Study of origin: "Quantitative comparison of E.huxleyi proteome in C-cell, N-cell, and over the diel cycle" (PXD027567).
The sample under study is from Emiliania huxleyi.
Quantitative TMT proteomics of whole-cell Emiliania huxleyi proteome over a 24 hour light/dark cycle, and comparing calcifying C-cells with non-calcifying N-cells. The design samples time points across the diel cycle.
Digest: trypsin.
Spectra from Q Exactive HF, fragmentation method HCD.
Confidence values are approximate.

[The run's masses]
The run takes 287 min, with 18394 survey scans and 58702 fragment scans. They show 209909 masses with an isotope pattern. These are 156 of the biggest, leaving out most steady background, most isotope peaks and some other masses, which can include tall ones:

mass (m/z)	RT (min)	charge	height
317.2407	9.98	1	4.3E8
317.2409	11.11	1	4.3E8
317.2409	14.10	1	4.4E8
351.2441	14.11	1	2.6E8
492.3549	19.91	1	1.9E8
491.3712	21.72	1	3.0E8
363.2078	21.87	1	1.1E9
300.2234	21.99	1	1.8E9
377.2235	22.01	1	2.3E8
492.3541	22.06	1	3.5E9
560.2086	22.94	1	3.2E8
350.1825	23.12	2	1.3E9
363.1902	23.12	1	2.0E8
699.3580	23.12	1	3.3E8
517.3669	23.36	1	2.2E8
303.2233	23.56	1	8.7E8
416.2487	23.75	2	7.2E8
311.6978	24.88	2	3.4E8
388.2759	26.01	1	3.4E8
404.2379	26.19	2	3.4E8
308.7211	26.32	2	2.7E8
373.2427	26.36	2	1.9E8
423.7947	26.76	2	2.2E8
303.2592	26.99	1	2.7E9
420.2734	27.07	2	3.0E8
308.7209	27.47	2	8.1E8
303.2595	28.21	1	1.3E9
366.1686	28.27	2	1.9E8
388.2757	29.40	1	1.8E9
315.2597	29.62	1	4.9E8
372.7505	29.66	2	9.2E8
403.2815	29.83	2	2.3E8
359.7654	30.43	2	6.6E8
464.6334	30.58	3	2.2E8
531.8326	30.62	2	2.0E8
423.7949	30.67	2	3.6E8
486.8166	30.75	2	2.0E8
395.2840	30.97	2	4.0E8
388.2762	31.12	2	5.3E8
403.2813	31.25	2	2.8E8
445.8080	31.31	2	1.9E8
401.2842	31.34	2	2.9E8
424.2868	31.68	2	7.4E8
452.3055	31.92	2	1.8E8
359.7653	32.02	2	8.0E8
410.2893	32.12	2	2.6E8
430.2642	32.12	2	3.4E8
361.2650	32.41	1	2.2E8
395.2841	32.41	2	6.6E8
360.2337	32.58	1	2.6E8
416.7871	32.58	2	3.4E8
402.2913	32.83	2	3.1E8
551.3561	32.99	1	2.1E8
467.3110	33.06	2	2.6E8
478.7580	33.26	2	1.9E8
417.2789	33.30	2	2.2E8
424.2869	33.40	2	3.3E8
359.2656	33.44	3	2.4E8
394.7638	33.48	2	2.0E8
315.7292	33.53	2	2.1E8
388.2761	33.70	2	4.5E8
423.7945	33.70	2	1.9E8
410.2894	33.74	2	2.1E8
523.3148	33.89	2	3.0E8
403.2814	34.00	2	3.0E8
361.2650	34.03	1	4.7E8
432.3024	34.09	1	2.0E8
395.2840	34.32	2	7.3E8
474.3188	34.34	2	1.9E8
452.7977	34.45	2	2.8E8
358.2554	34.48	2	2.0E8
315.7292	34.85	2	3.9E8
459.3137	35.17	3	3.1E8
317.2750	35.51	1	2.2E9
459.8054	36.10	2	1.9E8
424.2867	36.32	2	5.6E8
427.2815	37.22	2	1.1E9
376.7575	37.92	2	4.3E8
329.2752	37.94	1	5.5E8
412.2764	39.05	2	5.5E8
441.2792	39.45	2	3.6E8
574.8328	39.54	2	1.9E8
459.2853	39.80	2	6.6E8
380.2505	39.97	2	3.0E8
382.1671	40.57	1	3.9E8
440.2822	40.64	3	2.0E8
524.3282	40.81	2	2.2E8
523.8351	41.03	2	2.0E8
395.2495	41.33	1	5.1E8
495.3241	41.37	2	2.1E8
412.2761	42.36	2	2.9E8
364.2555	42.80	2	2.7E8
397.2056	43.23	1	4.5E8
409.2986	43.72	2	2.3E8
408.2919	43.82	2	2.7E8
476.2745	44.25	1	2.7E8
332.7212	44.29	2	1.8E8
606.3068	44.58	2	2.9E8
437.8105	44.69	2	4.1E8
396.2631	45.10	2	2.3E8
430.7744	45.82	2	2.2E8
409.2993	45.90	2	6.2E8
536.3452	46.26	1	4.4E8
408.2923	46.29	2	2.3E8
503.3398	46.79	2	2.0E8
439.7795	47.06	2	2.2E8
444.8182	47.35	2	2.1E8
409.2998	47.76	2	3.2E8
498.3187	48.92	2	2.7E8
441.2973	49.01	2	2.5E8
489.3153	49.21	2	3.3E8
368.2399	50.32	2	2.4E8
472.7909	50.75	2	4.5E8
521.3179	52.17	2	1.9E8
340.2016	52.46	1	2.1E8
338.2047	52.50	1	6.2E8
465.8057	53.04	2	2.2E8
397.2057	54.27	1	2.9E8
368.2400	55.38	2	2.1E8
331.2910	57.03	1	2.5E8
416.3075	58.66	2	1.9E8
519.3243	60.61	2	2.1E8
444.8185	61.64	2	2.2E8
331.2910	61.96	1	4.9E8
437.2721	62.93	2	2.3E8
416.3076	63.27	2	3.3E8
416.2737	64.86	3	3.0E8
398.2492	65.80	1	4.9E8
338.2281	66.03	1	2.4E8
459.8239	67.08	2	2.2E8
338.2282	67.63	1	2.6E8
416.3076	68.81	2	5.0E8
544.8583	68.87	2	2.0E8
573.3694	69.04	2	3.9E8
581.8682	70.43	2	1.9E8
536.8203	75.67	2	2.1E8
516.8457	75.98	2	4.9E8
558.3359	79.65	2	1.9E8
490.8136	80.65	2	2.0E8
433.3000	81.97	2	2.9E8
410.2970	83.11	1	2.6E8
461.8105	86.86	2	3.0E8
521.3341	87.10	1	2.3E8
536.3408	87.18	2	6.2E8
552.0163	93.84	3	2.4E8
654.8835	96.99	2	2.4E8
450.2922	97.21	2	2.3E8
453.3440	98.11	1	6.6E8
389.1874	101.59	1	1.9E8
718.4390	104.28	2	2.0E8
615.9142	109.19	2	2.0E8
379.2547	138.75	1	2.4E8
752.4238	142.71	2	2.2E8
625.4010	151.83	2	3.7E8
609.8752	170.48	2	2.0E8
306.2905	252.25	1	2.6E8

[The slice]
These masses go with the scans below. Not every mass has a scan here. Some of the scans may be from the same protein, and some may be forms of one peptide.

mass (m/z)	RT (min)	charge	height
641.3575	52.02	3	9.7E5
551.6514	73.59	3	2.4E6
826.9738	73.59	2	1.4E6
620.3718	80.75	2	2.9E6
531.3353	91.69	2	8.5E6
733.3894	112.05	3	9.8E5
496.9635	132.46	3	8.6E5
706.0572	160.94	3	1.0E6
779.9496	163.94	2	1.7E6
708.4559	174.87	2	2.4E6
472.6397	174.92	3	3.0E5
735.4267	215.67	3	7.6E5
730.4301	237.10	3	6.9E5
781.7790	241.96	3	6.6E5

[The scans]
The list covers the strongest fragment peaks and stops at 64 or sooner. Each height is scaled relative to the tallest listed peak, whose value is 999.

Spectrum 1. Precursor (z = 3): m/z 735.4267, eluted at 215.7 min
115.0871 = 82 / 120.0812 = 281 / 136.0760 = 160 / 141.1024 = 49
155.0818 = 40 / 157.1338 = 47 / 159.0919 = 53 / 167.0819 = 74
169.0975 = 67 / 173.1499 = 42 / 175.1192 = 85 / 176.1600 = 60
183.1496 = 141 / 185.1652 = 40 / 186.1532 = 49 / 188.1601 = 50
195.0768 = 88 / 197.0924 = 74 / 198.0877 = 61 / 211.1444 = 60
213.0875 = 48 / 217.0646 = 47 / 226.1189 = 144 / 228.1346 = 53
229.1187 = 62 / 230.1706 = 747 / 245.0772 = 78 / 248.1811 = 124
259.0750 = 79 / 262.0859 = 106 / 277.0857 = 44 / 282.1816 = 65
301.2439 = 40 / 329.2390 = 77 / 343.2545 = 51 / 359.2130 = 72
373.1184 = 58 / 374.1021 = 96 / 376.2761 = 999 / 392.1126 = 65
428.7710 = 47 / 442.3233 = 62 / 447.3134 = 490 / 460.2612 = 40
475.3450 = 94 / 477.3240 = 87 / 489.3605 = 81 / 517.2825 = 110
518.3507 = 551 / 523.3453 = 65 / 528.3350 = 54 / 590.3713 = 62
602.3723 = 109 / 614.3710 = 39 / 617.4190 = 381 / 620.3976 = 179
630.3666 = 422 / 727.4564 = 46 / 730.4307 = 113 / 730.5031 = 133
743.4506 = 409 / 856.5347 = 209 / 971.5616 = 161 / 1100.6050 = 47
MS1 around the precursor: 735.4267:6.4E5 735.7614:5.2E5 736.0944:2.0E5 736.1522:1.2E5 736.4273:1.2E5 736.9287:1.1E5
Fragment ions: 376.2761 [y1 +K(+229.16)] | 447.3134 [y2 +A] | 518.3507 [y3 +A] | 617.4190 [y4 +V] | 730.5031 [y5 +L] | 359.2130 [b1 +(+229.16)-E] | 460.2612 [b2 +T] | 517.2825 [b3 +G] | 630.3666 [b4 +L] | 743.4506 [b5 +L] | 856.5347 [b6 +L] | 971.5616 [b7 +D] | 1100.6050 [b8 +E] | 602.3723 [a4] | 228.1346 [int NL] | 229.1187 [int LD] | 245.0772 [int DE] | 259.0750 [int EM(+15.99)-H2O] | 262.0859 [int M(+15.99)N] | 277.0857 [int EM(+15.99)] | 374.1021 [int DEM(+15.99)-H2O] | 392.1126 [int DEM(+15.99)] | 230.1706 [intact tag]
Proposed peptide: (+229.16)-ETGLLLDEM(+15.99)NLLVAAK(+229.16) [0.99]
Source protein: EF-hand domain-containing protein (EHUX00137_LOCUS18034, A0A7S3SC15)

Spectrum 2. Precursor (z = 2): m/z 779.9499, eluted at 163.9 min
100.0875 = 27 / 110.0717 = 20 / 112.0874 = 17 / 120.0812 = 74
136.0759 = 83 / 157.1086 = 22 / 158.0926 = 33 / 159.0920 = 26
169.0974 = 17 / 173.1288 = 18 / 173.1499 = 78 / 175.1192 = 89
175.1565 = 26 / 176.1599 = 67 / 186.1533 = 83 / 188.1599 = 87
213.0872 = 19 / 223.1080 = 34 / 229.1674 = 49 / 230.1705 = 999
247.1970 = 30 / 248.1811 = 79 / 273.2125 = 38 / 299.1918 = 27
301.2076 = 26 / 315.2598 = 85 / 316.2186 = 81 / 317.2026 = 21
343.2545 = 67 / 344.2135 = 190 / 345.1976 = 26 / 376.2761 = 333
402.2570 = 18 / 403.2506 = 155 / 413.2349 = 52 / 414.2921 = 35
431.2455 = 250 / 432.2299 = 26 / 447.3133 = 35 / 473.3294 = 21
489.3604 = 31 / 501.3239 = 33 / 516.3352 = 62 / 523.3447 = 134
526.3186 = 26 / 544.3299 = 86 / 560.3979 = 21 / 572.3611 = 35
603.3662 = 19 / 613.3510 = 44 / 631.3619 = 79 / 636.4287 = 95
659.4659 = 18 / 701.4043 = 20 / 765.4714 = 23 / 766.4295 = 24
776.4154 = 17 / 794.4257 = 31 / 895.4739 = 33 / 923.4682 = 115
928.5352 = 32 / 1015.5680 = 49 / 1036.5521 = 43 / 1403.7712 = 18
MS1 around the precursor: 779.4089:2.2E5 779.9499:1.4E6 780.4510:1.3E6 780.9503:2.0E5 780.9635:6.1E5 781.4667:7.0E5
Fragment ions: 376.2761 [y1 +K(+229.16)] | 523.3447 [y2 +F] | 636.4287 [y3 +L] | 765.4714 [y4 +E] | 928.5352 [y5 +Y] | 1015.5680 [y6 +S] | 344.2135 [b1 +(+229.16)-N] | 431.2455 [b2 +S] | 544.3299 [b3 +I] | 631.3619 [b4 +S] | 794.4257 [b5 +Y] | 923.4682 [b6 +E] | 1036.5521 [b7 +L] | 413.2349 [b2-H2O] | 526.3186 [b3-H2O] | 613.3510 [b4-H2O] | 776.4154 [b5-H2O] | 316.2186 [a1] | 403.2506 [a2] | 516.3352 [a3] | 603.3662 [a4] | 766.4295 [a5] | 895.4739 [a6] | 120.0812 [F immonium] | 136.0759 [Y immonium] | 230.1705 [intact tag]
Proposed peptide: (+229.16)-NSISYELFK(+229.16) [0.99]
Source protein: EF-hand domain-containing protein (EHUX00137_LOCUS18034, A0A7S3SC15)

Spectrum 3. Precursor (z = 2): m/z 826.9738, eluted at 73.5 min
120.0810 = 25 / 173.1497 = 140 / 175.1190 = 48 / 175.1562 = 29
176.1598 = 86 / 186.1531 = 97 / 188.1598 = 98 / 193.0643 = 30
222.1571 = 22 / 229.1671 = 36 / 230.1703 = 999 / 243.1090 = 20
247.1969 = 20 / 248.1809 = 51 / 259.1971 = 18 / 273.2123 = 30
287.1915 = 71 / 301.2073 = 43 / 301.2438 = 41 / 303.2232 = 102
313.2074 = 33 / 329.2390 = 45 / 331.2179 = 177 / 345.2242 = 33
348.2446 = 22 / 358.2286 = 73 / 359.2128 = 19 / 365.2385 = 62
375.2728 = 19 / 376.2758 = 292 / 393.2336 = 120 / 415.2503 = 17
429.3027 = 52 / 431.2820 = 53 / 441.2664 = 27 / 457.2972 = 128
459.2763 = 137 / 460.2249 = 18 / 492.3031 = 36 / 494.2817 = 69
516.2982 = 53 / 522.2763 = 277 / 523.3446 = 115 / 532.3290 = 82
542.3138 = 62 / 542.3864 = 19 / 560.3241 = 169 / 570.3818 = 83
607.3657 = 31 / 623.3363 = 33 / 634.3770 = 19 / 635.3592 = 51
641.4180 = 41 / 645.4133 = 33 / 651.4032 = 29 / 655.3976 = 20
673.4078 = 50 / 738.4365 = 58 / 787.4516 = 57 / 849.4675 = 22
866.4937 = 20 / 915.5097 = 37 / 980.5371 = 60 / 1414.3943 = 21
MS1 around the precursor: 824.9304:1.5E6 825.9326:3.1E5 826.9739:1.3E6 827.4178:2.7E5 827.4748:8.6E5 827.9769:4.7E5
Fragment ions: 376.2758 [y1 +K(+229.16)] | 523.3446 [y2 +F] | 651.4032 [y3 +Q] | 738.4365 [y4 +S] | 866.4937 [y5 +Q] | 980.5371 [y6 +N] | 331.2179 [b1 +(+229.16)-T] | 459.2763 [b2 +Q] | 560.3241 [b3 +T] | 673.4078 [b4 +I] | 787.4516 [b5 +N] | 915.5097 [b6 +Q] | 634.3770 [y3-NH3] | 849.4675 [y5-NH3] | 441.2664 [b2-H2O] | 542.3138 [b3-H2O] | 655.3976 [b4-H2O] | 303.2232 [a1] | 431.2820 [a2] | 532.3290 [a3] | 645.4133 [a4] | 120.0810 [F immonium] | 230.1703 [intact tag]
Proposed peptide: (+229.16)-TQTINQSQFK(+229.16) [0.99]
Source protein: EF-hand domain-containing protein (EHUX00137_LOCUS18034, A0A7S3SC15)

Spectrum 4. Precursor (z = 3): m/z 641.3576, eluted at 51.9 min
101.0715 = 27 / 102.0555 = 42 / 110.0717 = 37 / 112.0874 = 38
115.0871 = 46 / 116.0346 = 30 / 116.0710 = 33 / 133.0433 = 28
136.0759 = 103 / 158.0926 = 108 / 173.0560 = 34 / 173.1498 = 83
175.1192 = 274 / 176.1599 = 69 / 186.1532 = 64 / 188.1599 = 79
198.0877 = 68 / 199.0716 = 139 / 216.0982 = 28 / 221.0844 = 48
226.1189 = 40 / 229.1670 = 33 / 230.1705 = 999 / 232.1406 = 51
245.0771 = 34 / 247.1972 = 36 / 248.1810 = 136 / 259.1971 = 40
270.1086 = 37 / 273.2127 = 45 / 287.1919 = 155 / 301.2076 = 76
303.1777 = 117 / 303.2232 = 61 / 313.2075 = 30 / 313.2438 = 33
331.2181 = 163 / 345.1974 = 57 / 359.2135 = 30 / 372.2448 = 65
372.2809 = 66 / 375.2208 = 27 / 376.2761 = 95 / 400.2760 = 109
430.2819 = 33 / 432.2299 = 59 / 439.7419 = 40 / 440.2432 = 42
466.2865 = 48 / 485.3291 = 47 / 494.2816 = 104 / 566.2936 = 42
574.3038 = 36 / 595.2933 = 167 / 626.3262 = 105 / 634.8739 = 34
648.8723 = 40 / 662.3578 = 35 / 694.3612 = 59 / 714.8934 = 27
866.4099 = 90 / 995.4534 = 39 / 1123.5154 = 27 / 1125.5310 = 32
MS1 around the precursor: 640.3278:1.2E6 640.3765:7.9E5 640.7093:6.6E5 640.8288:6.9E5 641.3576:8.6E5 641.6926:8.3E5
Fragment ions: 175.1192 [y1 +R] | 303.1777 [y3 +GA] | 626.3262 [y6 +PPE] | 714.8934 [y11(2+)] | 331.2181 [b1 +(+229.16)-T] | 494.2816 [b2 +Y] | 648.8723 [b7(2+)] | 158.0926 [y1-NH3] | 303.2232 [a1] | 466.2865 [a2] | 101.0715 [Q immonium] | 102.0555 [E immonium] | 112.0874 [R-NH3 immonium] | 136.0759 [Y immonium] | 230.1705 [intact tag]
Proposed peptide: (+229.16)-TYPQGYK(+229.16)PPEGAR [0.75]; or another sequence or form [0.25]
Source protein: MPN domain-containing protein (EHUX00137_LOCUS46686, R1C507), if the peptide is right

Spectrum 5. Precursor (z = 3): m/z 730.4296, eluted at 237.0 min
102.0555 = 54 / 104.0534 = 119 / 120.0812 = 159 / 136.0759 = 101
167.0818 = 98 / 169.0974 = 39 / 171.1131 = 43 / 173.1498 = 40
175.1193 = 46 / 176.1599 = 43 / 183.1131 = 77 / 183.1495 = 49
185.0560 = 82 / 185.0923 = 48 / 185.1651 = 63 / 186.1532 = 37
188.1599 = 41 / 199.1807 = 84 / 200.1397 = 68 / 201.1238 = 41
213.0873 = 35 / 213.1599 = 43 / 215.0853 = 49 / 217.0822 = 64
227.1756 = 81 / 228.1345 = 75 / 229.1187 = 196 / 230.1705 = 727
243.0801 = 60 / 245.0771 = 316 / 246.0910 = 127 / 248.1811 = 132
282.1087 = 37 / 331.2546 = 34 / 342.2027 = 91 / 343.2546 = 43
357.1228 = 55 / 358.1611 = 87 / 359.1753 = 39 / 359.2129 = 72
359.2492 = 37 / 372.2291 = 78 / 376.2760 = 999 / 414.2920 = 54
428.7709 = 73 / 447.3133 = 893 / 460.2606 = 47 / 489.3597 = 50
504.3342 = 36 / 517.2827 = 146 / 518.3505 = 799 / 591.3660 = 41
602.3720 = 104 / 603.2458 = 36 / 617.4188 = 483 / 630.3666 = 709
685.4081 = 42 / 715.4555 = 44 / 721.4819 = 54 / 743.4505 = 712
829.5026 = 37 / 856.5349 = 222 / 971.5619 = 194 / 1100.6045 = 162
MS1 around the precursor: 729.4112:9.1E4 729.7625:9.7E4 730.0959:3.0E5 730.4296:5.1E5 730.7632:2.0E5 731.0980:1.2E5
Fragment ions: 376.2760 [y1 +K(+229.16)] | 447.3133 [y2 +A] | 518.3505 [y3 +A] | 617.4188 [y4 +V] | 359.2129 [b1 +(+229.16)-E] | 460.2606 [b2 +T] | 517.2827 [b3 +G] | 630.3666 [b4 +L] | 743.4505 [b5 +L] | 856.5349 [b6 +L] | 971.5619 [b7 +D] | 1100.6045 [b8 +E] | 359.2492 [y1-NH3] | 602.3720 [a4] | 715.4555 [a5] | 171.1131 [int GL] | 185.1651 [int LV-CO] | 199.1807 [int LL-CO] | 200.1397 [int NL-CO] | 201.1238 [int LD-CO] | 213.1599 [int LV] | 217.0822 [int DE-CO] | 227.1756 [int LL] | 228.1345 [int NL] | 229.1187 [int LD] | 245.0771 [int DE] | 246.0910 [int MN] | 342.2027 [int LLD] | 358.1611 [int LDE] | 359.1753 [int MNL] | 102.0555 [E immonium] | 104.0534 [M immonium] | 230.1705 [intact tag]
Proposed peptide: (+229.16)-ETGLLLDEMNLLVAAK(+229.16) isolated at M+1 [0.99]
Source protein: EF-hand domain-containing protein (EHUX00137_LOCUS18034, A0A7S3SC15)

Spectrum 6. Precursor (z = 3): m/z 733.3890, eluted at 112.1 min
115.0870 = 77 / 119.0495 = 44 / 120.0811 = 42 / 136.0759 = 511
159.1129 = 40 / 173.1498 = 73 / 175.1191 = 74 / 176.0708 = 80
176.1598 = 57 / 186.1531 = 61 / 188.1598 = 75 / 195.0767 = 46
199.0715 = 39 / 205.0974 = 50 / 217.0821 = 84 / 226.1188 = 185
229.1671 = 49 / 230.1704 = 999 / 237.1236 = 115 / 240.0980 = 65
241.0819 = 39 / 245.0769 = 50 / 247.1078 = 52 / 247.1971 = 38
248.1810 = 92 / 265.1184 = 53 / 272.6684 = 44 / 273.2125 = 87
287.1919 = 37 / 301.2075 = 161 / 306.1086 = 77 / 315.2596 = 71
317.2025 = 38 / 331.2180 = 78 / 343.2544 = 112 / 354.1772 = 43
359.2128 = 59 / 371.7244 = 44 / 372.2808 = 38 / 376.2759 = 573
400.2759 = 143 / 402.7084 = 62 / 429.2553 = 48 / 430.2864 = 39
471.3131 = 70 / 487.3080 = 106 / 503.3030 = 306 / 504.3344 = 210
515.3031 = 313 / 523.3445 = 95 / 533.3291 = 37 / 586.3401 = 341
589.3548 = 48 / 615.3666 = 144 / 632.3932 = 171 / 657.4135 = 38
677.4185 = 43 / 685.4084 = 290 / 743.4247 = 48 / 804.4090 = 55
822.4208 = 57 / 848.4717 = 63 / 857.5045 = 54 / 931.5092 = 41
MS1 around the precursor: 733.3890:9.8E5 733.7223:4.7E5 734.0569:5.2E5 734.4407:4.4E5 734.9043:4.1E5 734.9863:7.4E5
Fragment ions: 376.2759 [y1 +K(+229.16)] | 504.3344 [y2 +Q] | 632.3932 [y3 +Q] | 857.5045 [y5 +PQ] | 429.2553 [y5(2+)] | 301.2075 [b1 +(+229.16)-A] | 400.2759 [b2 +V] | 515.3031 [b3 +D] | 586.3401 [b4 +A] | 685.4084 [b5 +V] | 848.4717 [b6 +Y] | 615.3666 [y3-NH3] | 743.4247 [y4-NH3] | 931.5092 [b7-H2O] | 273.2125 [a1] | 372.2808 [a2] | 487.3080 [a3] | 657.4135 [a5] | 226.1188 [int PQ] | 237.1236 [int YT-CO] | 247.1078 [int YT-H2O] | 265.1184 [int YT] | 354.1772 [int PQQ] | 136.0759 [Y immonium] | 230.1704 [intact tag]
Proposed peptide: (+229.16)-AVDAVYTYDNPQQQK(+229.16) [0.99]
Source protein: MPN domain-containing protein (EHUX00137_LOCUS46686, R1C507)

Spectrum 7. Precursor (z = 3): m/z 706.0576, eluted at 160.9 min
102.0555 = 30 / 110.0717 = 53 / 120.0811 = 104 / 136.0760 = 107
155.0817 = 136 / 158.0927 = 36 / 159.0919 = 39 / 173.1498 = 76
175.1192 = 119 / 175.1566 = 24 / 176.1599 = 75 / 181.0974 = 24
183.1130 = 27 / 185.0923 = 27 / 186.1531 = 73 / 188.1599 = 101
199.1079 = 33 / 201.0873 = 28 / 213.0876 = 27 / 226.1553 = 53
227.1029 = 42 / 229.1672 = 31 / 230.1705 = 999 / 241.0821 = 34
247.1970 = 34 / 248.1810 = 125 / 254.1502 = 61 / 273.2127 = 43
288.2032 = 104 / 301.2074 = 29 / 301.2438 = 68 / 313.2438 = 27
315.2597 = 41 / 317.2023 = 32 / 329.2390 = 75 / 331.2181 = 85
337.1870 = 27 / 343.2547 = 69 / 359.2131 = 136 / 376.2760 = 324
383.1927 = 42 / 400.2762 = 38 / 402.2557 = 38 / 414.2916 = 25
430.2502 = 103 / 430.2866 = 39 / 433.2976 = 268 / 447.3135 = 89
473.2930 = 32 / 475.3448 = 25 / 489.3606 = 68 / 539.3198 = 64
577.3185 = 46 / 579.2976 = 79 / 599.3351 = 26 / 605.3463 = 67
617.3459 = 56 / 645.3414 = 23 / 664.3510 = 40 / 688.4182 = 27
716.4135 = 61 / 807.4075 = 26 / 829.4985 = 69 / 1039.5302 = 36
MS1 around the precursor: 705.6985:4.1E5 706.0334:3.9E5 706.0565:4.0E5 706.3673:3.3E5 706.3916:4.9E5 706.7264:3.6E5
Fragment ions: 376.2760 [y1 +K(+229.16)] | 433.2976 [y2 +G] | 605.3463 [y4 +GD] | 539.3198 [y6(2+) +K(+229.16)D] | 359.2131 [b1 +(+229.16)-E] | 430.2502 [b2 +A] | 577.3185 [b3 +F] | 664.3510 [b4 +S] | 1039.5302 [b7 +LFD] | 331.2181 [a1] | 402.2557 [a2] | 645.3414 [int DK(+229.16)DG] | 102.0555 [E immonium] | 120.0811 [F immonium] | 230.1705 [intact tag]
Proposed peptide: (+229.16)-EAFSLFDK(+229.16)DGDGK(+229.16) [0.99]
Source protein: EF-hand domain-containing protein (EHUX00137_LOCUS18034, A0A7S3SC15)

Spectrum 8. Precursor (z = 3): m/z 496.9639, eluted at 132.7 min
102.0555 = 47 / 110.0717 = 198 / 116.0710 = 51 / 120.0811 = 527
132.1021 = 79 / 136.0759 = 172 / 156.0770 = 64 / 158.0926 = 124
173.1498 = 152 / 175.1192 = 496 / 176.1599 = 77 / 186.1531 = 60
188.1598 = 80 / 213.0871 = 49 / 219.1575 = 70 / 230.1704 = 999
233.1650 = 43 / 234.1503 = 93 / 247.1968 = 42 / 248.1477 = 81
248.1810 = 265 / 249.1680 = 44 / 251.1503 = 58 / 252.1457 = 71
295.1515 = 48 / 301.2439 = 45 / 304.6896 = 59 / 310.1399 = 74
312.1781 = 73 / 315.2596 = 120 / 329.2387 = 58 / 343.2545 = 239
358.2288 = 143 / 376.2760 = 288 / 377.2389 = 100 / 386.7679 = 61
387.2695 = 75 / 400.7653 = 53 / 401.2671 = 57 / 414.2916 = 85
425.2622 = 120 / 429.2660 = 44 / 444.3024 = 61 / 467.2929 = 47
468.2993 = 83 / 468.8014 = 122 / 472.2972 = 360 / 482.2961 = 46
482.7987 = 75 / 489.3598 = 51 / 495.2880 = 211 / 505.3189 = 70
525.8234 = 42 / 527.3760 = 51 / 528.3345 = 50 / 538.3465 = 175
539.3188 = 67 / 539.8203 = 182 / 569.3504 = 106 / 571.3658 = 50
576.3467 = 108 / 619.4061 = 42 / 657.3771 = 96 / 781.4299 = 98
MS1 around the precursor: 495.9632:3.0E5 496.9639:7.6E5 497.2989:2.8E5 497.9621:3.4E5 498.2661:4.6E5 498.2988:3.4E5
Fragment ions: 175.1192 [y1 +R] | 312.1781 [y2 +H] | 425.2622 [y3 +L] | 538.3465 [y4 +L] | 343.2545 [b1 +(+229.16)-I] | 472.2972 [b2 +E] | 569.3504 [b3 +P] | 781.4299 [b5 +PD] | 158.0926 [y1-NH3] | 295.1515 [y2-NH3] | 315.2596 [a1] | 444.3024 [a2] | 310.1399 [int PPD] | 102.0555 [E immonium] | 110.0717 [H immonium] | 230.1704 [intact tag]
Proposed peptide: (+229.16)-IEPPDAVLLHR [0.99]
Source protein: N-acetyltransferase domain-containing protein (EMIHUDRAFT_455437, R1DHI4)

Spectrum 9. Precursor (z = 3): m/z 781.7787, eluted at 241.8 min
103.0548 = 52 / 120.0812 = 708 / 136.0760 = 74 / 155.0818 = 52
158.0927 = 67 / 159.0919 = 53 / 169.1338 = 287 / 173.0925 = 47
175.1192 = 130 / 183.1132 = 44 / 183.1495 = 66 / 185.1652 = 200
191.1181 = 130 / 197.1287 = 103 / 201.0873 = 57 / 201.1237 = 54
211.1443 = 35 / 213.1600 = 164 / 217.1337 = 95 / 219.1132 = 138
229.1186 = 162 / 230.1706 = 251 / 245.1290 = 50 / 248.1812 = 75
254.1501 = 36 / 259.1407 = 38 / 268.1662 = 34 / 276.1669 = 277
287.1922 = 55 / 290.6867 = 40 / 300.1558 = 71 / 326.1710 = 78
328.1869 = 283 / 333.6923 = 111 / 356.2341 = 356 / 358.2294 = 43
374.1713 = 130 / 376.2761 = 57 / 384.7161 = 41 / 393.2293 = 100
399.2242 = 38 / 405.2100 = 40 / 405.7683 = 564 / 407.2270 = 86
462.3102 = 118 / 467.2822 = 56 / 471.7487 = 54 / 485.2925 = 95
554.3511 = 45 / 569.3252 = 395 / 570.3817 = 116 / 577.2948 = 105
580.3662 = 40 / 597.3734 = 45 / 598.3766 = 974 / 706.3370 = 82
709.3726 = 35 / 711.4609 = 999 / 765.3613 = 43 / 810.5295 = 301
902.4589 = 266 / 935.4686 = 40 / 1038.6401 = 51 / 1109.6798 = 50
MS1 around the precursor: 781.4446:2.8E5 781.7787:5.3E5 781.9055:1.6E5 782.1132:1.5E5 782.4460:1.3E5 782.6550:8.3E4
Fragment ions: 175.1192 [y1 +R] | 276.1669 [y2 +T] | 405.2100 [y3 +E] | 577.2948 [y5 +AT] | 706.3370 [y6 +E] | 902.4589 [y8 +PV] | 287.1922 [b1 +(+229.16)-G] | 485.2925 [b3 +PT] | 598.3766 [b4 +L] | 711.4609 [b5 +I] | 810.5295 [b6 +V] | 1038.6401 [b8 +LD] | 1109.6798 [b9 +A] | 158.0927 [y1-NH3] | 259.1407 [y2-NH3] | 467.2822 [b3-H2O] | 580.3662 [b4-H2O] | 570.3817 [a4] | 155.0818 [int AT-H2O] | 169.1338 [int PV-CO] | 173.0925 [int AT] | 183.1495 [int LP-CO] | 185.1652 [int IV-CO] | 191.1181 [int AF-CO] | 197.1287 [int PV] | 201.0873 [int EA] | 201.1237 [int LD-CO] | 211.1443 [int LP] | 213.1600 [int IV] | 219.1132 [int AF] | 229.1186 [int LD] | 300.1558 [int LDA] | 326.1710 [int PVE] | 328.1869 [int VLD] | 399.2242 [int VLDA] | 120.0812 [F immonium] | 230.1706 [intact tag]
Proposed peptide: (+229.16)-GPTLIVLDAFALPVEATETR isolated at M+1 [0.99]
Source protein: MPN domain-containing protein (EHUX00137_LOCUS46686, R1C507)

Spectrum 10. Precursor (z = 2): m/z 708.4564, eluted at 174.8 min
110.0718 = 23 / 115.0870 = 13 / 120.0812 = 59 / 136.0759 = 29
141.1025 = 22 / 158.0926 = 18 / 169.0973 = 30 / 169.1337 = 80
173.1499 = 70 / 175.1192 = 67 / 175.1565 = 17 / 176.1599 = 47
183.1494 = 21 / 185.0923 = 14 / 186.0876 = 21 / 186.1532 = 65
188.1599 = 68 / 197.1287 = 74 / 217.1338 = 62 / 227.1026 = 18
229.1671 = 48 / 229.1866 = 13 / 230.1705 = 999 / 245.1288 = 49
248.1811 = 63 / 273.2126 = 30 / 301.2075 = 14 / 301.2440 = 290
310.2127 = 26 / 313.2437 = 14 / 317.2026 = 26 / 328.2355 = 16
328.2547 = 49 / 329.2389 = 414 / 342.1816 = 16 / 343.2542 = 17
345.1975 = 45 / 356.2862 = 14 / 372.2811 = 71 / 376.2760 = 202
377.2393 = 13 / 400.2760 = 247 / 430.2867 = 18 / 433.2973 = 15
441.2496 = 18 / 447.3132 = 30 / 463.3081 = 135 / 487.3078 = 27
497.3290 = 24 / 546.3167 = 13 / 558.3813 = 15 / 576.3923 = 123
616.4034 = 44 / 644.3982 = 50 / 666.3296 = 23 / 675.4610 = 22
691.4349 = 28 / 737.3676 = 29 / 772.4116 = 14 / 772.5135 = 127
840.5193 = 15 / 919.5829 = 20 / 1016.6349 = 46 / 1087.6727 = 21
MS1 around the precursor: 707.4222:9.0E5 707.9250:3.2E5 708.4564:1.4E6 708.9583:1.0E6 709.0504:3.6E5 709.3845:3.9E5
Fragment ions: 376.2760 [y1 +K(+229.16)] | 463.3081 [y2 +S] | 576.3923 [y3 +L] | 675.4610 [y4 +V] | 772.5135 [y5 +P] | 919.5829 [y6 +F] | 1016.6349 [y7 +P] | 1087.6727 [y8 +A] | 329.2389 [b1 +(+229.16)-V] | 400.2760 [b2 +A] | 497.3290 [b3 +P] | 644.3982 [b4 +F] | 840.5193 [b6 +PV] | 558.3813 [y3-H2O] | 301.2440 [a1] | 372.2811 [a2] | 616.4034 [a4] | 141.1025 [int AP-CO] | 169.0973 [int AP] | 169.1337 [int PV-CO] | 197.1287 [int PV] | 217.1338 [int PF-CO] | 245.1288 [int PF] | 310.2127 [int PVL] | 342.1816 [int PFP] | 441.2496 [int PFPV] | 120.0812 [F immonium] | 230.1705 [intact tag]
Proposed peptide: (+229.16)-VAPFPVLSK(+229.16) [0.99]
Source protein: N-acetyltransferase domain-containing protein (EMIHUDRAFT_455437, R1DHI4)

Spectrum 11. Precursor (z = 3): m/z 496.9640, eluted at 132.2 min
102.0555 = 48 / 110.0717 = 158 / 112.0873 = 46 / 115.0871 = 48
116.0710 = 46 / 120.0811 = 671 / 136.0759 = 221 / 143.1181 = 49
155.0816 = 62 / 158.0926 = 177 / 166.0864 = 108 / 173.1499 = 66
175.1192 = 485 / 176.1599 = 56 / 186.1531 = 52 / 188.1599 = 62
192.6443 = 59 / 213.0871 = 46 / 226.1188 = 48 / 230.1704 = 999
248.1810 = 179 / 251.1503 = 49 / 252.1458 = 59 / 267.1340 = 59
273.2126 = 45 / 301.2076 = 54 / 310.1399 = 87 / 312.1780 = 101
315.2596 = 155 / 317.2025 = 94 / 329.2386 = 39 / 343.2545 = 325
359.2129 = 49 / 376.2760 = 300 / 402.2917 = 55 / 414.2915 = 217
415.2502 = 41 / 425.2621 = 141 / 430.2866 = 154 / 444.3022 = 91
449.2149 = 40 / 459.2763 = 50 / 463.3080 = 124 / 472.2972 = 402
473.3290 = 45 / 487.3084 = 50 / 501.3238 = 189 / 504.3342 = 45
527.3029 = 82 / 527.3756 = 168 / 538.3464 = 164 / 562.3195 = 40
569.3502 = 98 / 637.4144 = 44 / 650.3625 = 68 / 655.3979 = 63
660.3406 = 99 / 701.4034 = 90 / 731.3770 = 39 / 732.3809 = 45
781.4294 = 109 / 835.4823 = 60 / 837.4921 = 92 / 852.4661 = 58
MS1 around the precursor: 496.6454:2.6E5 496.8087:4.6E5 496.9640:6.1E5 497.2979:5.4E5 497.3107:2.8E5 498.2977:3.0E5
Same precursor as scan 8. Recurring here: that scan's b1, b2, b3, b5, y1, y2, y3 and y4.
Fragment ions: 175.1192 [y1 +R] | 312.1780 [y2 +H] | 425.2621 [y3 +L] | 538.3464 [y4 +L] | 637.4144 [y5 +V] | 343.2545 [b1 +(+229.16)-I] | 472.2972 [b2 +E] | 569.3502 [b3 +P] | 781.4294 [b5 +PD] | 852.4661 [b6 +A] | 158.0926 [y1-NH3] | 315.2596 [a1] | 444.3022 [a2] | 310.1399 [int PPD] | 102.0555 [E immonium] | 110.0717 [H immonium] | 112.0873 [R-NH3 immonium] | 230.1704 [intact tag]
Proposed peptide: (+229.16)-IEPPDAVLLHR [0.99]
Source protein: N-acetyltransferase domain-containing protein (EMIHUDRAFT_455437, R1DHI4)

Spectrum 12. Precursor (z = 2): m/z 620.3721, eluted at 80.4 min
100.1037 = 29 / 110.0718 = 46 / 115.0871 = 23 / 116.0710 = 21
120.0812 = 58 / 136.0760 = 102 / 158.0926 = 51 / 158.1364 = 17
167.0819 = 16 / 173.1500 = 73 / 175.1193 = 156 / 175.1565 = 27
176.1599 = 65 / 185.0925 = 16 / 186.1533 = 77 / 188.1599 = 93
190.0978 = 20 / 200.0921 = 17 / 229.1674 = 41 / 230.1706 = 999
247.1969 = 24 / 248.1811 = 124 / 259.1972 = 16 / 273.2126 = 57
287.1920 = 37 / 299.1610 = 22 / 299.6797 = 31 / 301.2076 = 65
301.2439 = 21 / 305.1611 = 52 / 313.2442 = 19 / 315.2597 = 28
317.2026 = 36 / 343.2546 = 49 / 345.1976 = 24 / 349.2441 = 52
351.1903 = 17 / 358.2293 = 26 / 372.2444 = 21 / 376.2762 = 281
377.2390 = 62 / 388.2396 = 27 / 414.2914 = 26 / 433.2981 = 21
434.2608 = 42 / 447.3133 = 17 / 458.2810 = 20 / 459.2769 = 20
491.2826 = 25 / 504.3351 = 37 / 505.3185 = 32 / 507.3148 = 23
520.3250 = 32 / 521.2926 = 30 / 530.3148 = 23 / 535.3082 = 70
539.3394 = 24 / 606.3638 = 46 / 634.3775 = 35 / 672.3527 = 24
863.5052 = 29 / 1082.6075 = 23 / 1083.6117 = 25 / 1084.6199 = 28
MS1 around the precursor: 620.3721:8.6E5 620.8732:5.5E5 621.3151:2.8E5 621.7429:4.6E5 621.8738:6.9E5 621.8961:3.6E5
Fragment ions: 376.2762 [y1 +K(+229.16)] | 505.3185 [y2 +E] | 606.3638 [y3 +T] | 863.5052 [y6 +GTV] | 377.2390 [b1 +(+229.16)-F] | 434.2608 [b2 +G] | 535.3082 [b3 +T] | 634.3775 [b4 +V] | 349.2441 [a1] | 507.3148 [a3] | 120.0812 [F immonium] | 230.1706 [intact tag]
Proposed peptide: (+229.16)-FGTVTEK(+229.16) [0.99]
Source protein: N-acetyltransferase domain-containing protein (EMIHUDRAFT_455437, R1DHI4)

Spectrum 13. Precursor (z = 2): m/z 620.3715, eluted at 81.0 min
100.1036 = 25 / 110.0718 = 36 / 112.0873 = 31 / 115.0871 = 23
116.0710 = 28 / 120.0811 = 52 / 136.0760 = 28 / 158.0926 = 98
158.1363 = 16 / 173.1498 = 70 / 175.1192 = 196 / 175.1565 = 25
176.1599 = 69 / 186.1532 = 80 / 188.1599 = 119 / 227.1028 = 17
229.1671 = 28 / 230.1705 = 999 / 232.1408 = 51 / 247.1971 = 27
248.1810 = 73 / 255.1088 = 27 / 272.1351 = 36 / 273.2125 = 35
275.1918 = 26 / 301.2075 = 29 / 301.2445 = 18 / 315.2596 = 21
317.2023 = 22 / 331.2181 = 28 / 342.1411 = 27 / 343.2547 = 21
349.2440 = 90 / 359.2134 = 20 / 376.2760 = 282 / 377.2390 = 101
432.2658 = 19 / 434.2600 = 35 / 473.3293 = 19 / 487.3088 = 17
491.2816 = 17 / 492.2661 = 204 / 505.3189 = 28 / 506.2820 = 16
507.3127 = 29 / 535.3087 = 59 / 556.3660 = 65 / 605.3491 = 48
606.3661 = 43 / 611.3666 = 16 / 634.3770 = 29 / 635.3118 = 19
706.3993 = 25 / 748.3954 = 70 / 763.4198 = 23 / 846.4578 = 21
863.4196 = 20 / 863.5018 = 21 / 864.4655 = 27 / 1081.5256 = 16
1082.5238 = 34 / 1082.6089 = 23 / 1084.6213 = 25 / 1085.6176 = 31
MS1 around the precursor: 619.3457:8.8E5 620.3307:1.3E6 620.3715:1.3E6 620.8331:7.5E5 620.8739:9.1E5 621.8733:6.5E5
The same precursor as scan 12. The peaks in common include scan 12's b1, b2, b3, b4, y1, y2, y3 and y6.
Fragment ions: 376.2760 [y1 +K(+229.16)] | 505.3189 [y2 +E] | 606.3661 [y3 +T] | 863.5018 [y6 +GTV] | 377.2390 [b1 +(+229.16)-F] | 434.2600 [b2 +G] | 535.3087 [b3 +T] | 634.3770 [b4 +V] | 864.4655 [b6 +TE] | 487.3088 [y2-H2O] | 846.4578 [b6-H2O] | 349.2440 [a1] | 507.3127 [a3] | 611.3666 [precursor-H2O(2+)] | 120.0811 [F immonium] | 230.1705 [intact tag]
Proposed peptide: (+229.16)-FGTVTEK(+229.16) [0.99]
Source protein: N-acetyltransferase domain-containing protein (EMIHUDRAFT_455437, R1DHI4)

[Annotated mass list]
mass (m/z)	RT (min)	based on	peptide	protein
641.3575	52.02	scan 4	(+229.16)-TYPQGYK(+229.16)PPEGAR (uncertain)	MPN domain-containing protein (R1C507), if the peptide is right
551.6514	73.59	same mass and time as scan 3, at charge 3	(+229.16)-TQTINQSQFK(+229.16)	EF-hand domain-containing protein (A0A7S3SC15)
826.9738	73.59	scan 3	(+229.16)-TQTINQSQFK(+229.16)	EF-hand domain-containing protein (A0A7S3SC15)
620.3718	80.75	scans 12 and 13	(+229.16)-FGTVTEK(+229.16)	N-acetyltransferase domain-containing protein (R1DHI4)
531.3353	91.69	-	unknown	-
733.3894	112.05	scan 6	(+229.16)-AVDAVYTYDNPQQQK(+229.16)	MPN domain-containing protein (R1C507)
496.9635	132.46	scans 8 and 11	(+229.16)-IEPPDAVLLHR	N-acetyltransferase domain-containing protein (R1DHI4)
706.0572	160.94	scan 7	(+229.16)-EAFSLFDK(+229.16)DGDGK(+229.16)	EF-hand domain-containing protein (A0A7S3SC15)
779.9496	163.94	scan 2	(+229.16)-NSISYELFK(+229.16)	EF-hand domain-containing protein (A0A7S3SC15)
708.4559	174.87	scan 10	(+229.16)-VAPFPVLSK(+229.16)	N-acetyltransferase domain-containing protein (R1DHI4)
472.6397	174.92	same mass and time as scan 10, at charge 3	(+229.16)-VAPFPVLSK(+229.16)	N-acetyltransferase domain-containing protein (R1DHI4)
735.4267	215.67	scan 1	(+229.16)-ETGLLLDEM(+15.99)NLLVAAK(+229.16)	EF-hand domain-containing protein (A0A7S3SC15)
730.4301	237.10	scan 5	(+229.16)-ETGLLLDEMNLLVAAK(+229.16) isolated at M+1	EF-hand domain-containing protein (A0A7S3SC15)
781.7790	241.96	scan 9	(+229.16)-GPTLIVLDAFALPVEATETR isolated at M+1	MPN domain-containing protein (R1C507)

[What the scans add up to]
- Scans 1, 2, 3, 5 and 7: 4 peptides of EF-hand domain-containing protein (EHUX00137_LOCUS18034, A0A7S3SC15). These scans cover residues 91-100, 121-133, 154-169 and 174-182 of its 188 residues.
- Scans 6 and 9: 2 peptides of MPN domain-containing protein (EHUX00137_LOCUS46686, R1C507). These scans cover residues 20-34 and 88-107 of its 350 residues. Scan 4 may belong here too.
- Scans 8, 10, 11, 12 and 13: 3 peptides of N-acetyltransferase domain-containing protein (EMIHUDRAFT_455437, R1DHI4). These scans cover residues 522-528 and 640-659 of its 667 residues.